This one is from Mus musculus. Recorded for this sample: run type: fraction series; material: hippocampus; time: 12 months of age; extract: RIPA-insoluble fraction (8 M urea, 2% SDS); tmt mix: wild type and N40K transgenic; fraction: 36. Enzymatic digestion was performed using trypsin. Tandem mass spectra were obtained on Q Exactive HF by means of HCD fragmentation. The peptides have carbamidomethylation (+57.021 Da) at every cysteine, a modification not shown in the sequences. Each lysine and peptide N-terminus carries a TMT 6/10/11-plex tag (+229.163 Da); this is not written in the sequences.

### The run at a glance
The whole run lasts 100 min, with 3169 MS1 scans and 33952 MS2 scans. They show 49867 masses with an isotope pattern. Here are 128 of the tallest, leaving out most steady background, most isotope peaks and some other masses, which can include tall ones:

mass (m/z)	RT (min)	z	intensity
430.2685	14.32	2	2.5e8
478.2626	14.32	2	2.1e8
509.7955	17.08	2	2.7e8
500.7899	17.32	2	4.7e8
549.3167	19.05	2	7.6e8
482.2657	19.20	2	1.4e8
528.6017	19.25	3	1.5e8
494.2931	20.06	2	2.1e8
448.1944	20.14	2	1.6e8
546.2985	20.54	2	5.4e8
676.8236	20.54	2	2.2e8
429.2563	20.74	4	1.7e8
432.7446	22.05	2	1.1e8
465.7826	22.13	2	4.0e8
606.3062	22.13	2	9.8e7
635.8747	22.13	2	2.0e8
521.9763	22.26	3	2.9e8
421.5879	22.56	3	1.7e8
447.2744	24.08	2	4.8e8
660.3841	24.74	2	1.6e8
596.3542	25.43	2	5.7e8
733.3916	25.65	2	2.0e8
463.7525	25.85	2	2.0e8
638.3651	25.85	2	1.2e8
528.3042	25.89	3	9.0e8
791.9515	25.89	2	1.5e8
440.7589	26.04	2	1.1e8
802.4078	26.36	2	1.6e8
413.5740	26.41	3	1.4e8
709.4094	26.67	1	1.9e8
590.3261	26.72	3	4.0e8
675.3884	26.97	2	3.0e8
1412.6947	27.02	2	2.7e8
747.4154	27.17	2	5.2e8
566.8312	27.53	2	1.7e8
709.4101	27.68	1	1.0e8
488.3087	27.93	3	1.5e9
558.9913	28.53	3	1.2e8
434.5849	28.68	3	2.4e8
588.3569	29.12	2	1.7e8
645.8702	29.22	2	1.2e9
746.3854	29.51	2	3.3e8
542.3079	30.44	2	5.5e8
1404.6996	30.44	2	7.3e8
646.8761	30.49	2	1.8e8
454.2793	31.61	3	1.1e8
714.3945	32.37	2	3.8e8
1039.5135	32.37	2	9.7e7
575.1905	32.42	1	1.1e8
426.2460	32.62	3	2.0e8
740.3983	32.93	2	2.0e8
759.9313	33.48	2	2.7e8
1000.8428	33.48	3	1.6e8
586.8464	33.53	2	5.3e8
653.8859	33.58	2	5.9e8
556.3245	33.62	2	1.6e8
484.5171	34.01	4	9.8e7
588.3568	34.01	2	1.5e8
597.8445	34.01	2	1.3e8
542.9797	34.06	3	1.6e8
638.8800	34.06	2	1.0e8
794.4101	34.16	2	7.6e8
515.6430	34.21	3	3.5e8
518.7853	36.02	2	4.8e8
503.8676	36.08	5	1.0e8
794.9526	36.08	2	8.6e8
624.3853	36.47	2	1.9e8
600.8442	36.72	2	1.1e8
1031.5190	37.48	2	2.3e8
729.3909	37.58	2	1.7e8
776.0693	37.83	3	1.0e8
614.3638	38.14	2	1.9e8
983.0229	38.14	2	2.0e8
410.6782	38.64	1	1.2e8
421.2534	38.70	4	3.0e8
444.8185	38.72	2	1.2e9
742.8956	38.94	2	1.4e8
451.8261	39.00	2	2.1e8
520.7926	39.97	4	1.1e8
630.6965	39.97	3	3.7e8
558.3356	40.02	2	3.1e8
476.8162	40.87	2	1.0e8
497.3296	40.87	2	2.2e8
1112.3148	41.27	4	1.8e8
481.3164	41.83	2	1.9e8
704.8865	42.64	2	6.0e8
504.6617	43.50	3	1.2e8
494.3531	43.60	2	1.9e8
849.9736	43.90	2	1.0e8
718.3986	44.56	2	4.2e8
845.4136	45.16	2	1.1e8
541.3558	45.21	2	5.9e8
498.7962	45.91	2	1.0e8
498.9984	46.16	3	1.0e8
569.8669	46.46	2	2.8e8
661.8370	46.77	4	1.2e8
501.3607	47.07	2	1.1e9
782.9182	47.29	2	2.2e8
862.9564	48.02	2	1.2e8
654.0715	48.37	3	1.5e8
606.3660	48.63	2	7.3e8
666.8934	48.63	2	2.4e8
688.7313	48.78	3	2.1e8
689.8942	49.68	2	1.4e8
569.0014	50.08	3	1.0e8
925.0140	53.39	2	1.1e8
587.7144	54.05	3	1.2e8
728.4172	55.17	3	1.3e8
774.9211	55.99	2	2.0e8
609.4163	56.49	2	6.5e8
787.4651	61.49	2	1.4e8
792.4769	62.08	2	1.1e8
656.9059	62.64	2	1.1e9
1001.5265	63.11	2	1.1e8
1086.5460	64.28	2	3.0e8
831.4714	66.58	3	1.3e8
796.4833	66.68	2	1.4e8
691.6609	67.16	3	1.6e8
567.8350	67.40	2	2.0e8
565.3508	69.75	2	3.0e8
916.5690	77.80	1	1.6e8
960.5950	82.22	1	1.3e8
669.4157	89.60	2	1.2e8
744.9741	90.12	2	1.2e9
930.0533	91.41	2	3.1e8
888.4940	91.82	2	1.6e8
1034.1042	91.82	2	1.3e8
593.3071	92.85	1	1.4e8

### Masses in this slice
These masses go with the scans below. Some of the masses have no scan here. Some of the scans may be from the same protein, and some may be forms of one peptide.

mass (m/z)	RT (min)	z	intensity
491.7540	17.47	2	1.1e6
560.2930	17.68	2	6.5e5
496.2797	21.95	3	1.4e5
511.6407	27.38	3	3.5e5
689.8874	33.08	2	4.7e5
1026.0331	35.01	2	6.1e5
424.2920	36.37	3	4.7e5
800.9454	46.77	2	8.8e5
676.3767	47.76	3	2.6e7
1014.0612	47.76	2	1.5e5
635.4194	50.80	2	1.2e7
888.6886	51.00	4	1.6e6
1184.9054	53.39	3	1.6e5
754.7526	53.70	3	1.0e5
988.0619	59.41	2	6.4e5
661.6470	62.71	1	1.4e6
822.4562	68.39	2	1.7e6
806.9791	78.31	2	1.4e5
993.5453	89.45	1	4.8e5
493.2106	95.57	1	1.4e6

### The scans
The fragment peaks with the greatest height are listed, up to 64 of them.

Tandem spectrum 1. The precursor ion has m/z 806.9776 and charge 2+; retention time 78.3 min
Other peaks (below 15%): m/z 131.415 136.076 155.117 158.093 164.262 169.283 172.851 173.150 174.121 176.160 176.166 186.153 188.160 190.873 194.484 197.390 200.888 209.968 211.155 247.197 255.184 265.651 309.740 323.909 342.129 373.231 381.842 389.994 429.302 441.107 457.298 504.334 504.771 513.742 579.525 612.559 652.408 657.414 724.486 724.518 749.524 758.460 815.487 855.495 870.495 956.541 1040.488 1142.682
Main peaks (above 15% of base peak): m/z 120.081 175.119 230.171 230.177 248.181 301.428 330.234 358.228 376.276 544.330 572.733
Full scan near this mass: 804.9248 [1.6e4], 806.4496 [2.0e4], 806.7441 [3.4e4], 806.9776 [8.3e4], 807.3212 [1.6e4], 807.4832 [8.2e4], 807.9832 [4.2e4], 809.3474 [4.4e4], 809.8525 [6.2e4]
Fragment annotation:
ion	m/z
y1 +K	376.28
y2 +Q	504.33
y5 +GFF	855.50
y6 +T	956.54
b1 +Q	358.23
b2 +V	457.30
b3 +S	544.33
b4 +I	657.41
b5 +T	758.46
b6 +G	815.49
a1	330.23
a2	429.30
Imm-F	120.08
whole tag	230.17
Peptide call: QVSITGFFQK (confidence 99%)

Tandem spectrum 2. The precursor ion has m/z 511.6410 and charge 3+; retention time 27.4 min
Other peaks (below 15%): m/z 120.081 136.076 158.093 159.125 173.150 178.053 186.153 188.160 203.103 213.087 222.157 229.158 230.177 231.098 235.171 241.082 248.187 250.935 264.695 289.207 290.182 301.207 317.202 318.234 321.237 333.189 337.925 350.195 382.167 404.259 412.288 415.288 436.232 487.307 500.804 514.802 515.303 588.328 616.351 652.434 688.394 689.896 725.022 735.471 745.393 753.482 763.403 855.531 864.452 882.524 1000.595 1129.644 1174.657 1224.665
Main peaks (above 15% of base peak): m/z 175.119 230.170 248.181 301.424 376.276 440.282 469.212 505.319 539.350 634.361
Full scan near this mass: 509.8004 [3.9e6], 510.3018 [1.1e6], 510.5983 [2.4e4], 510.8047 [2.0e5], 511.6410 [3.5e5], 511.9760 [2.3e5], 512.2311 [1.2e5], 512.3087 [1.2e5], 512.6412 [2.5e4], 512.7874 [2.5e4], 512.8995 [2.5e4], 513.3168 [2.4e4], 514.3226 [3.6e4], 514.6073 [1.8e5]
Fragment annotation:
ion	m/z
y1 +K	376.28
y2 +E	505.32
y3 +E	634.36
y4 +E	763.40
y5 +T	864.45
b1 +A	301.21
b2++ +R	229.16
b7++	514.80
y2-H2O	487.31
y3-H2O	616.35
y4-H2O	745.39
b2-NH3	440.28
b3-NH3	539.35
b4-NH3	652.43
b5-NH3	753.48
b6-NH3	882.52
whole tag	230.17
b7++ M+1	515.30
Peptide call: ARVITEEEK (confidence 99%)

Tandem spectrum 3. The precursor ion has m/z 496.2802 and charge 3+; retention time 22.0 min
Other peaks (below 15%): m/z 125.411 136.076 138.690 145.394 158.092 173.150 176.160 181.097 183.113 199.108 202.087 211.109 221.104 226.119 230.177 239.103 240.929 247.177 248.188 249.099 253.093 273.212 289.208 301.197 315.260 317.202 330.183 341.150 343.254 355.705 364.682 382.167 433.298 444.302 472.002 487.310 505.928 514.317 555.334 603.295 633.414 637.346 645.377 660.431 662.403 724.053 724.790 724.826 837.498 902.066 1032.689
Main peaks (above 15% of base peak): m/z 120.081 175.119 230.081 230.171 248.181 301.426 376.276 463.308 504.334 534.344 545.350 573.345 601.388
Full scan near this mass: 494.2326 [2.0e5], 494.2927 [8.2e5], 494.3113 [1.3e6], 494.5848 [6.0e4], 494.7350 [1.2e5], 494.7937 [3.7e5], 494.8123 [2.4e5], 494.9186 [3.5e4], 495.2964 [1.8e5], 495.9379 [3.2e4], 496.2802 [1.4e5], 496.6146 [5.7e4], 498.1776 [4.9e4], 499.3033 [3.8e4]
Fragment annotation:
ion	m/z
y1 +K	376.28
y2 +S	463.31
y3 +A	534.34
y4 +Q	662.40
b1 +L	343.25
b2 +T	444.30
b3 +E	573.35
b4++ +H	355.71
y4-NH3	645.38
b3-H2O	555.33
a1	315.26
a3	545.35
whole tag	230.17
Peptide call: LTEHDQASK (confidence 99%)

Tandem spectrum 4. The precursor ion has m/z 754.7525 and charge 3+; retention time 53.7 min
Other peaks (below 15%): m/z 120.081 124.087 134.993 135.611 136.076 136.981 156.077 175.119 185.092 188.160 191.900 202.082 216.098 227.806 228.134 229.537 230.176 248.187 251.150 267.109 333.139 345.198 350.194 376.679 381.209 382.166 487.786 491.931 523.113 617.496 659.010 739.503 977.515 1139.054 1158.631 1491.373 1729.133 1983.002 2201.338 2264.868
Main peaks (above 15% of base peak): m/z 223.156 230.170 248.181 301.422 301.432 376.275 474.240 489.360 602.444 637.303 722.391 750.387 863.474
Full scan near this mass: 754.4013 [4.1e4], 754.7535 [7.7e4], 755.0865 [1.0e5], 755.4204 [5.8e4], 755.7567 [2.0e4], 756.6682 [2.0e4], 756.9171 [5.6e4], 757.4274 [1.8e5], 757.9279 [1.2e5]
Fragment annotation:
ion	m/z
y1 +K	376.28
y2 +I	489.36
y3 +I	602.44
y4 +H	739.50
b1 +D	345.20
b2 +E	474.24
b3 +Y	637.30
b4 +L	750.39
b5 +I	863.47
b6 +N	977.52
a4	722.39
int. NS	202.08
int. SQ	216.10
int. HI-CO	223.16
int. IN	228.13
int. HI	251.15
int. EH	267.11
Imm-Y	136.08
whole tag	230.17
Peptide call: DEYLINSQTTEHIIK (confidence 99%)

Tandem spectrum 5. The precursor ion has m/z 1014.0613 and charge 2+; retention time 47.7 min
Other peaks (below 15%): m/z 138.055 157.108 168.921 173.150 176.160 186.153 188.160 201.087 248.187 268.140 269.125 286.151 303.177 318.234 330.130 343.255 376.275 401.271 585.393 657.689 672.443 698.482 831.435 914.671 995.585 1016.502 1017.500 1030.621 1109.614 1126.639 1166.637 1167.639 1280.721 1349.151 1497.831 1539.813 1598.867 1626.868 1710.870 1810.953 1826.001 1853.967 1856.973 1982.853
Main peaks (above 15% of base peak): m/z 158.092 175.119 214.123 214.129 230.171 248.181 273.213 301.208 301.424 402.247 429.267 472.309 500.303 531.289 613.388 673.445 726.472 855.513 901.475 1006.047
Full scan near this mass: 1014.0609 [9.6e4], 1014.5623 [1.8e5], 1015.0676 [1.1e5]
Fragment annotation:
ion	m/z
y1 +R	175.12
y2 +Q	303.18
y3 +V	402.25
y4 +E	531.29
y8	901.48
y9 +D	1016.50
b1 +A	301.21
b2 +Q	429.27
b3 +A	500.30
b4 +L	613.39
b5 +L	726.47
b6 +E	855.51
b8 +RD	1126.64
y1-H2O	157.11
y1-NH3	158.09
y2-NH3	286.15
b8-NH3	1109.61
b9-NH3	1166.64
a1	273.21
a2	401.27
a3	472.31
a4	585.39
a5	698.48
int. AE	201.09
int. AEE	330.13
whole tag	230.17
Peptide call: AQALLERDGLAEEVQR (confidence 99%)

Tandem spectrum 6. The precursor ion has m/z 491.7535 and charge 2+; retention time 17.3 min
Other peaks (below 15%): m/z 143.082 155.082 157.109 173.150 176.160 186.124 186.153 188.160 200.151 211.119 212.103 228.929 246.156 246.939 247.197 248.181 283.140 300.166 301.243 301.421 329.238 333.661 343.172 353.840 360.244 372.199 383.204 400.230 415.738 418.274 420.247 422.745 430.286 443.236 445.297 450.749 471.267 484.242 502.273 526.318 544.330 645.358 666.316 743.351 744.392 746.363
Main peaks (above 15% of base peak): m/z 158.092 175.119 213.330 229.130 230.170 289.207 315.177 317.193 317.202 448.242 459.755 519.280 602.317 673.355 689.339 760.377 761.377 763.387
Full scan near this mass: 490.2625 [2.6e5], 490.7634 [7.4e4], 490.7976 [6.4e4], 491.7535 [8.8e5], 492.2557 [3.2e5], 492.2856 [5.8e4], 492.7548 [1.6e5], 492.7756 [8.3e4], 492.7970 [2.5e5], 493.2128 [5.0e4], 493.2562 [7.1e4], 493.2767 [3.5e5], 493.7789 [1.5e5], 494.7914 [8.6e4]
Fragment annotation:
ion	m/z
y1 +R	175.12
y2 +A	246.16
y3 +A	317.19
b1 +S	317.20
b2 +M	448.24
b3 +A	519.28
b4 +M[Oxidation]	666.32
y1-H2O	157.11
y1-NH3	158.09
y2-NH3	229.13
y3-NH3	300.17
y4-CH4SO	400.23
y5-CH4SO	471.27
b4-CH4SO	602.32
b5-CH4SO	673.36
b6-CH4SO	744.39
a1	289.21
a2	420.25
prec-CH4SO++	459.76
whole tag	230.17
Peptide call: SMAM[Oxidation]AAR (confidence 99%)

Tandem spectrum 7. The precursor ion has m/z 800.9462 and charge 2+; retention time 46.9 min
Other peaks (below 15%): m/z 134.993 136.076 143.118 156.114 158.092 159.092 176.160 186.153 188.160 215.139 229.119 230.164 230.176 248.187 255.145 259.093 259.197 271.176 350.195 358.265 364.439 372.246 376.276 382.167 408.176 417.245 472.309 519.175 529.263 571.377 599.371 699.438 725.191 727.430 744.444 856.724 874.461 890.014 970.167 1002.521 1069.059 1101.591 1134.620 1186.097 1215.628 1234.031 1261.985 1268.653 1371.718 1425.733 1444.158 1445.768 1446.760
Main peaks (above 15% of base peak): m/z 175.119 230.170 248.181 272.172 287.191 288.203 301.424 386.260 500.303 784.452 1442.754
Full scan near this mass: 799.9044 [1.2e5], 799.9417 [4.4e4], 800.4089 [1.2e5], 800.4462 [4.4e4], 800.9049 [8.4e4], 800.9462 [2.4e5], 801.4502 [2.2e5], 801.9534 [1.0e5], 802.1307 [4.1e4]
Fragment annotation:
ion	m/z
y1 +R	175.12
y2 +I	288.20
y3 +E	417.25
y8	874.46
y9 +Q	1002.52
y10 +V	1101.59
y11 +N	1215.63
b1 +G	287.19
b2 +V	386.26
b3 +N	500.30
b4 +V	599.37
b5 +Q	727.43
b6 +G	784.45
y1-NH3	158.09
y2-NH3	271.18
y4-NH3	529.26
a1	259.20
a2	358.27
a3	472.31
a4	571.38
a5	699.44
whole tag	230.17
Peptide call: GVNVQGLSAEEIR (confidence 99%)

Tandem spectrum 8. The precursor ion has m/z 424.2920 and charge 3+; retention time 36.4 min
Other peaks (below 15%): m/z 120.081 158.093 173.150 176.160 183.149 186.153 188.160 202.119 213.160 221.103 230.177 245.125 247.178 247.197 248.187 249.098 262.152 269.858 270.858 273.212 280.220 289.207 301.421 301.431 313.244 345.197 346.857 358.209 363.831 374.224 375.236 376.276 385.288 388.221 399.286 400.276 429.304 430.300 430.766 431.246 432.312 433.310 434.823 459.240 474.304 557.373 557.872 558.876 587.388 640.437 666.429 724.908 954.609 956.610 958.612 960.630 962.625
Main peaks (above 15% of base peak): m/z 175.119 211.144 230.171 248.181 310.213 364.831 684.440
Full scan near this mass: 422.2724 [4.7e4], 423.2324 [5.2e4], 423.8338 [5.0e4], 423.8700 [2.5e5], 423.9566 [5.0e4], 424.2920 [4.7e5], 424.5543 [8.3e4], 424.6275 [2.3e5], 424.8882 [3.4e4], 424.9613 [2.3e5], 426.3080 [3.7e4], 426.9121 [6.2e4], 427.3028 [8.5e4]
Fragment annotation:
ion	m/z
y1 +R	175.12
y2 +S	262.15
y3 +L	375.24
y4 +V	474.30
y5 +L	587.39
y6 +P	684.44
b3++ +KPL	399.29
y1-NH3	158.09
y2-NH3	245.13
y3-NH3	358.21
y6-H2O	666.43
whole tag	230.17
Peptide call: KPLVLSR (confidence 99%)

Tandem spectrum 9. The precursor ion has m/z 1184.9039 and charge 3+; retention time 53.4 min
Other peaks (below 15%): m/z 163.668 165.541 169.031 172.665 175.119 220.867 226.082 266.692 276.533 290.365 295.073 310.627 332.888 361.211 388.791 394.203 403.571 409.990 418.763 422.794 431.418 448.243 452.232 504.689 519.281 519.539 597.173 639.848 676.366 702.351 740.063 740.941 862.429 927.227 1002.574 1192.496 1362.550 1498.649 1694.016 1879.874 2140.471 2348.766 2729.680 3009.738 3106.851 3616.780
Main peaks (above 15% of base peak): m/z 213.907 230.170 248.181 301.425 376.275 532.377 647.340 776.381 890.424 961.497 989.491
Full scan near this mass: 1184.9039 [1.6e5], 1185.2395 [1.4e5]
Fragment annotation:
ion	m/z
y1 +K	376.28
y2 +R	532.38
y2++	266.69
y8++	639.85
b1 +M	361.21
b2 +S	448.24
b3 +A	519.28
b4 +Q	647.34
b5 +E	776.38
b6 +N	890.42
b7 +V	989.49
a6	862.43
a7	961.50
whole tag	230.17
Peptide call: MSAQENVPVM[Oxidation]NGVAGPDSEDYNPWADRK picked at isotope +1 (confidence 35%); or MSAQENVPVM[Oxidation]N[Deamidated]GVAGPDSEDYNPWADRK (confidence 30%); or MSAQENVP[Oxidation]VMNGVAGPDSEDYNPWADRK picked at isotope +1 (confidence 10%); or MSAQENVPVMNGVAGP[Oxidation]DSEDYNPWADRK picked at isotope +1 (confidence 10%); or other (confidence 15%)

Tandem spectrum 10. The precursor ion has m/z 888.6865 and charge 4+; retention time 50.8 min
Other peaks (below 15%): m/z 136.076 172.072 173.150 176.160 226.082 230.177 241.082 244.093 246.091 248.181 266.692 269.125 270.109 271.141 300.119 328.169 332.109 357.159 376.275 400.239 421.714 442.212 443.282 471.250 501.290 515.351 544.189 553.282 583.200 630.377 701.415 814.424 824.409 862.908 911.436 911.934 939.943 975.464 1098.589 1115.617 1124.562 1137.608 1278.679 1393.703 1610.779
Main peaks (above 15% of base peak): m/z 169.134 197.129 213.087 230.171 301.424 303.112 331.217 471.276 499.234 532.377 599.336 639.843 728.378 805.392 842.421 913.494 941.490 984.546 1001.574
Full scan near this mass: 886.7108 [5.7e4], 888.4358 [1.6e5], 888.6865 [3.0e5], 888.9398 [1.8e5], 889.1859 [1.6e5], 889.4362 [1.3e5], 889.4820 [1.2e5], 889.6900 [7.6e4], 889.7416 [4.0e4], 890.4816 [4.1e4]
Fragment annotation:
ion	m/z
y1 +K	376.28
y2 +R	532.38
y2++	266.69
y6	1001.57
y6++	501.29
y7 +N	1115.62
y8 +Y	1278.68
y8++	639.84
y9 +D	1393.70
y11++ +SE	805.39
y12++ +D	862.91
y13++ +P	911.44
y14++ +G	939.94
y15++ +A	975.46
y2-NH3	515.35
y3-NH3	630.38
y4-NH3	701.42
y6-NH3	984.55
y7-NH3	1098.59
b2-CH4SO	400.24
b3-CH4SO	471.28
b4-CH4SO	599.34
b5-CH4SO	728.38
b6-CH4SO	842.42
b7-CH4SO	941.49
b9-CH4SO	1137.61
int. GPD	270.11
int. NGV	271.14
int. PDS	300.12
int. MNG	303.11
int. PVM	328.17
int. DSE	332.11
int. PVMN	442.21
int. PVMNG	499.23
int. PDSED	544.19
Imm-Y	136.08
whole tag	230.17
y13++ M+1	911.93
Peptide call: M[Oxidation]SAQENVPVMNGVAGPDSEDYNPWADRK (confidence 75%); or MSAQENVPVM[Oxidation]NGVAGPDSEDYNPWADRK (confidence 10%)
These differ only in where the modification sits.

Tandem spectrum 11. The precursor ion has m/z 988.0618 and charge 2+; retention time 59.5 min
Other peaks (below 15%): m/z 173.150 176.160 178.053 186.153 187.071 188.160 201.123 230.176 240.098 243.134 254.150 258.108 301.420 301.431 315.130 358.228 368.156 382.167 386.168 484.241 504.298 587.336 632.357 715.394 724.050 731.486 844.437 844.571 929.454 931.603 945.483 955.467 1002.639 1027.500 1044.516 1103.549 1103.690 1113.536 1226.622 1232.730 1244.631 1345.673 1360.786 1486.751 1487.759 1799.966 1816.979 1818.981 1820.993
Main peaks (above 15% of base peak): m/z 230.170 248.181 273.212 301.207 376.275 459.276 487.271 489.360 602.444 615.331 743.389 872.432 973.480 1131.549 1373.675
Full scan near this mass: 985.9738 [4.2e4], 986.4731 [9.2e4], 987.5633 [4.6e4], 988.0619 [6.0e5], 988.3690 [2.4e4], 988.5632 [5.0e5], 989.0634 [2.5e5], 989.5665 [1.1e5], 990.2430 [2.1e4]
Fragment annotation:
ion	m/z
y1 +K	376.28
y2 +L	489.36
y3 +L	602.44
y4 +E	731.49
y5 +L	844.57
y6 +S	931.60
y7 +A	1002.64
y8 +T	1103.69
y9 +E	1232.73
y10 +Q	1360.79
b1 +A	301.21
b2 +G	358.23
b3 +E	487.27
b4 +Q	615.33
b5 +Q	743.39
b6 +E	872.43
b7 +T	973.48
b8 +A	1044.52
b9 +S	1131.55
b10 +L	1244.63
b11 +E	1373.68
b12 +L	1486.75
b7-H2O	955.47
b9-H2O	1113.54
b10-H2O	1226.62
a1	273.21
a3	459.28
a4	587.34
a5	715.39
a6	844.44
a7	945.48
a9	1103.55
a11	1345.67
int. GE	187.07
int. SL	201.12
int. EQ-H2O	240.10
int. LE	243.13
int. EQ	258.11
int. GEQ	315.13
int. EQQ-H2O	368.16
int. EQQ	386.17
whole tag	230.17
b12 M+1	1487.76
Peptide call: AGEQQETASLELLK (confidence 99%)

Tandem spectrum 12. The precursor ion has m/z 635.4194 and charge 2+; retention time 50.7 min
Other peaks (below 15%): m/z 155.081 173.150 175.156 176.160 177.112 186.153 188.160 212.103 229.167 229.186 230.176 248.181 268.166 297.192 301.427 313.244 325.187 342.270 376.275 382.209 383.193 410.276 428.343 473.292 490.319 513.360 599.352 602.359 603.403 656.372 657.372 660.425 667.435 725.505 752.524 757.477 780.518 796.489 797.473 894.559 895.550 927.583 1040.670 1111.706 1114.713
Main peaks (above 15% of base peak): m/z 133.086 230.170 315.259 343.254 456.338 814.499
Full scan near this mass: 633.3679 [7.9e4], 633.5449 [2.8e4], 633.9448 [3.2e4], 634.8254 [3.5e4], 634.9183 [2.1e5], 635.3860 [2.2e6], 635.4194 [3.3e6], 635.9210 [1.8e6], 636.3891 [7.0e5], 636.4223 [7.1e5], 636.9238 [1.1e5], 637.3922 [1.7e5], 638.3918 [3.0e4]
Fragment annotation:
ion	m/z
y1 +K	376.28
y2 +N	490.32
y3 +L	603.40
y4 +G	660.43
y5 +P	757.48
y6 +G	814.50
y7 +L	927.58
b1 +I	343.25
b2 +L	456.34
b3 +G	513.36
b5 +PG	667.44
b6 +L	780.52
b7 +N	894.56
y2-NH3	473.29
y6-NH3	797.47
a1	315.26
a2	428.34
a6	752.52
int. GP	155.08
int. GPG	212.10
int. LGP	268.17
int. LGPG	325.19
int. PGLN	382.21
whole tag	230.17
Peptide call: ILGPGLNK (confidence 99%)

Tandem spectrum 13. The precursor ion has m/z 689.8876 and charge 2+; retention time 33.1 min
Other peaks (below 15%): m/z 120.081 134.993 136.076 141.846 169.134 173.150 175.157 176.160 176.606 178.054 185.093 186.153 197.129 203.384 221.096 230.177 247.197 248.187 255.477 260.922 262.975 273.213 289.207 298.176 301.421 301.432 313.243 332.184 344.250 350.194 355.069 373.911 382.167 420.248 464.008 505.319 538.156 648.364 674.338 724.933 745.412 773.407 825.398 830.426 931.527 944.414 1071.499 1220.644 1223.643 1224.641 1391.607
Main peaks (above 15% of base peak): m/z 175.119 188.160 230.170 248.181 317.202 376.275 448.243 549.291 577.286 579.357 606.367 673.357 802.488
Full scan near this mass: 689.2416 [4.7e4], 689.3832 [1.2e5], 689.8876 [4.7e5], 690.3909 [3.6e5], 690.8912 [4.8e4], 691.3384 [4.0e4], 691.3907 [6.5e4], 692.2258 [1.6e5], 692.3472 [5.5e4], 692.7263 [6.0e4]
Fragment annotation:
ion	m/z
y1 +K	376.28
y2 +E	505.32
y3 +T	606.37
y5 +PV	802.49
y6 +E	931.53
b1 +S	317.20
b2 +M	448.24
b3 +E	577.29
b4 +P	674.34
b5 +V	773.41
a1	289.21
a2	420.25
a3	549.29
a5	745.41
int. PVT	298.18
whole tag	230.17
Peptide call: SMEPVTEK (confidence 99%)

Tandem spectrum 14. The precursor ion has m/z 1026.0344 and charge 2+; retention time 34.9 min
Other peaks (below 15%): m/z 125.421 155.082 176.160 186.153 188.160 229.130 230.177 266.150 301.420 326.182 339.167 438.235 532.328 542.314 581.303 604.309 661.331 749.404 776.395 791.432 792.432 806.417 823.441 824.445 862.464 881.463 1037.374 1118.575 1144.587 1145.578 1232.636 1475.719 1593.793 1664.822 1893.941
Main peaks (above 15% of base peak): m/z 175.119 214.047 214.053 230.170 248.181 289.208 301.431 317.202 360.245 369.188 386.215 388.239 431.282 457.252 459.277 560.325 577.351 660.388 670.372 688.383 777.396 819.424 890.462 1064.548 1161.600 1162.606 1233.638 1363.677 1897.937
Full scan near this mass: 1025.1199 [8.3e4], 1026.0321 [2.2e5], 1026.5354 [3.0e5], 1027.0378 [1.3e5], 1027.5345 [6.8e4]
Fragment annotation:
ion	m/z
y1 +R	175.12
y4 +PGG	386.22
y5 +A	457.25
y9	823.44
y12 +PSG	1064.55
y13 +P	1161.60
y13++	581.30
y14 +A	1232.64
y15 +M	1363.68
b1 +S	317.20
b2 +A	388.24
b3 +A	459.28
b4 +T	560.33
b5 +Q	688.38
b6 +M	819.42
b7 +A	890.46
y4-NH3	369.19
y9-NH3	806.42
b4-H2O	542.31
b5-H2O	670.37
a1	289.21
a2	360.25
a3	431.28
a4	532.33
a5	660.39
a6	791.43
a7	862.46
int. GP	155.08
int. APP	266.15
int. PPSG	339.17
int. PPATA	438.24
whole tag	230.17
Peptide call: SAATQMAPPSGPPATAPGGR (confidence 99%)

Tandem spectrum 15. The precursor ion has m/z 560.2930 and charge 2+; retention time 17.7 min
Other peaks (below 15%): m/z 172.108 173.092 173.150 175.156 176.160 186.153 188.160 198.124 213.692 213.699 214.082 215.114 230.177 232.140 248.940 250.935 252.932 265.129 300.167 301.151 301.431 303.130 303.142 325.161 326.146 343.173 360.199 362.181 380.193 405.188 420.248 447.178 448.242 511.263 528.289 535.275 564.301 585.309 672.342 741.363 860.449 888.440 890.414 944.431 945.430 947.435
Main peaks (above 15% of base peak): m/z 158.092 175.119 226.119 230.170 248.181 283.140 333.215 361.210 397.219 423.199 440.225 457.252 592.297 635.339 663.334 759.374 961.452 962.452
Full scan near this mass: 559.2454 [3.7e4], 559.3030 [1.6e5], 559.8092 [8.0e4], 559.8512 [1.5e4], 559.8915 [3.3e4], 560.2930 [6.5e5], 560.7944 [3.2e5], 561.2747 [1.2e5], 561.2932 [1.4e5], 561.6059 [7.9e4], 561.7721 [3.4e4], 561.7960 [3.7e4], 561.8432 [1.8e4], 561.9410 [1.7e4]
Fragment annotation:
ion	m/z
y1 +R	175.12
y2 +G	232.14
y3 +Q	360.20
y4 +P	457.25
y5 +A	528.29
y6 +G	585.31
y7 +S	672.34
y8 +S	759.37
y8++	380.19
b1 +M	361.21
b2 +S	448.24
b3 +S	535.28
b4 +G	592.30
b5 +A	663.33
b7 +PQ	888.44
y1-NH3	158.09
y2-NH3	215.11
y3-NH3	343.17
y4-NH3	440.23
y5-NH3	511.26
y8-H2O	741.36
a1	333.22
a2	420.25
a4	564.30
a5	635.34
a7	860.45
int. PQ-CO	198.12
int. PQ	226.12
int. PQG	283.14
int. SSGA	303.13
whole tag	230.17
Peptide call: MSSGAPQGR (confidence 99%)

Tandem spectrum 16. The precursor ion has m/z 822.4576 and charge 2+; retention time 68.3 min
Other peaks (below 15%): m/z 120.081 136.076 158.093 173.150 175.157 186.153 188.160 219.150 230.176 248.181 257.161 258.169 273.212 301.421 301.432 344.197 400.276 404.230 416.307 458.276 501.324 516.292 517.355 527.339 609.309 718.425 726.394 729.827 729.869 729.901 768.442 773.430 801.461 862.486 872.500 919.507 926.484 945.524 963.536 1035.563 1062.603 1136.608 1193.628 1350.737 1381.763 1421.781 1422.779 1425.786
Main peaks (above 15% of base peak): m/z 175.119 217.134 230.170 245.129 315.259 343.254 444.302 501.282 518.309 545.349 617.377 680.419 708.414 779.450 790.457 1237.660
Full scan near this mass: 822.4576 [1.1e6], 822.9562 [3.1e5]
Fragment annotation:
ion	m/z
y1 +R	175.12
y4 +PFV	518.31
y5 +V	617.38
y6 +T	718.43
b1 +L	343.25
b2 +T	444.30
b3 +T	545.35
b4 +Y	708.41
b5 +A	779.45
b6 +M[Oxidation]	926.48
y1-NH3	158.09
y2-NH3	257.16
y3-NH3	404.23
y4-NH3	501.28
y7-CH4SO	801.46
y8-CH4SO	872.50
y9-CH4SO	1035.56
y10-CH4SO	1136.61
y11-CH4SO	1237.66
b3-H2O	527.34
b6-CH4SO	862.49
b7-CH4SO	963.54
b8-CH4SO	1062.60
a1	315.26
a2	416.31
a3	517.36
a4	680.42
prec-CH4SO++	790.46
int. PF-CO	217.13
int. PF	245.13
int. VPF	344.20
Imm-F	120.08
Imm-Y	136.08
whole tag	230.17
Peptide call: LTTYAM[Oxidation]TVPFVR (confidence 99%)

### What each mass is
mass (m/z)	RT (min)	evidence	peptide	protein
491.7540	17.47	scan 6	SMAM[Oxidation]AAR	Myh9
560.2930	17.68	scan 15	MSSGAPQGR	Numa1
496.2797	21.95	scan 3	LTEHDQASK	Numa1
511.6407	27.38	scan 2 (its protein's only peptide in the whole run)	ARVITEEEK	Rpl13 (rests on one peptide)
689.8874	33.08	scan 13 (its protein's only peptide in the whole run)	SMEPVTEK	Cog8 (rests on one peptide)
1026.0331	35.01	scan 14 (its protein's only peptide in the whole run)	SAATQMAPPSGPPATAPGGR	Mapk8ip1 (rests on one peptide)
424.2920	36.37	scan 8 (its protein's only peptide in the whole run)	KPLVLSR	Ripor1 (rests on one peptide)
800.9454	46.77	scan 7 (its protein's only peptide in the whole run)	GVNVQGLSAEEIR	Nav3 (rests on one peptide)
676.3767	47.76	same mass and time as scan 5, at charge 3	AQALLERDGLAEEVQR	Ina
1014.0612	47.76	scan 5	AQALLERDGLAEEVQR	Ina
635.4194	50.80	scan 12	ILGPGLNK	Rpl10a
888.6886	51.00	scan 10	M[Oxidation]SAQENVPVMNGVAGPDSEDYNPWADRK (site uncertain)	Baiap2
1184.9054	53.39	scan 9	MSAQENVPVM[Oxidation]NGVAGPDSEDYNPWADRK picked at isotope +1 (modification uncertain)	Baiap2
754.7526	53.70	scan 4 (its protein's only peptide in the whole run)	DEYLINSQTTEHIIK	Iars2 (rests on one peptide)
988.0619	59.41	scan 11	AGEQQETASLELLK	Numa1
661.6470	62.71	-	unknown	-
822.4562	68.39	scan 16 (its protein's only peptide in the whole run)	LTTYAM[Oxidation]TVPFVR	Hadha (rests on one peptide)
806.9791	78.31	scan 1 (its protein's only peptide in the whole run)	QVSITGFFQK	Pold3 (rests on one peptide)
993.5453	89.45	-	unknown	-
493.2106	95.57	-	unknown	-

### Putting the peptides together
- Scans 3, 11 and 15: 3 peptides of Nuclear mitotic apparatus protein 1 (Numa1, E9Q7G0). These scans cover residues 913-926, 1540-1548 and 1873-1881 of its 2094 residues.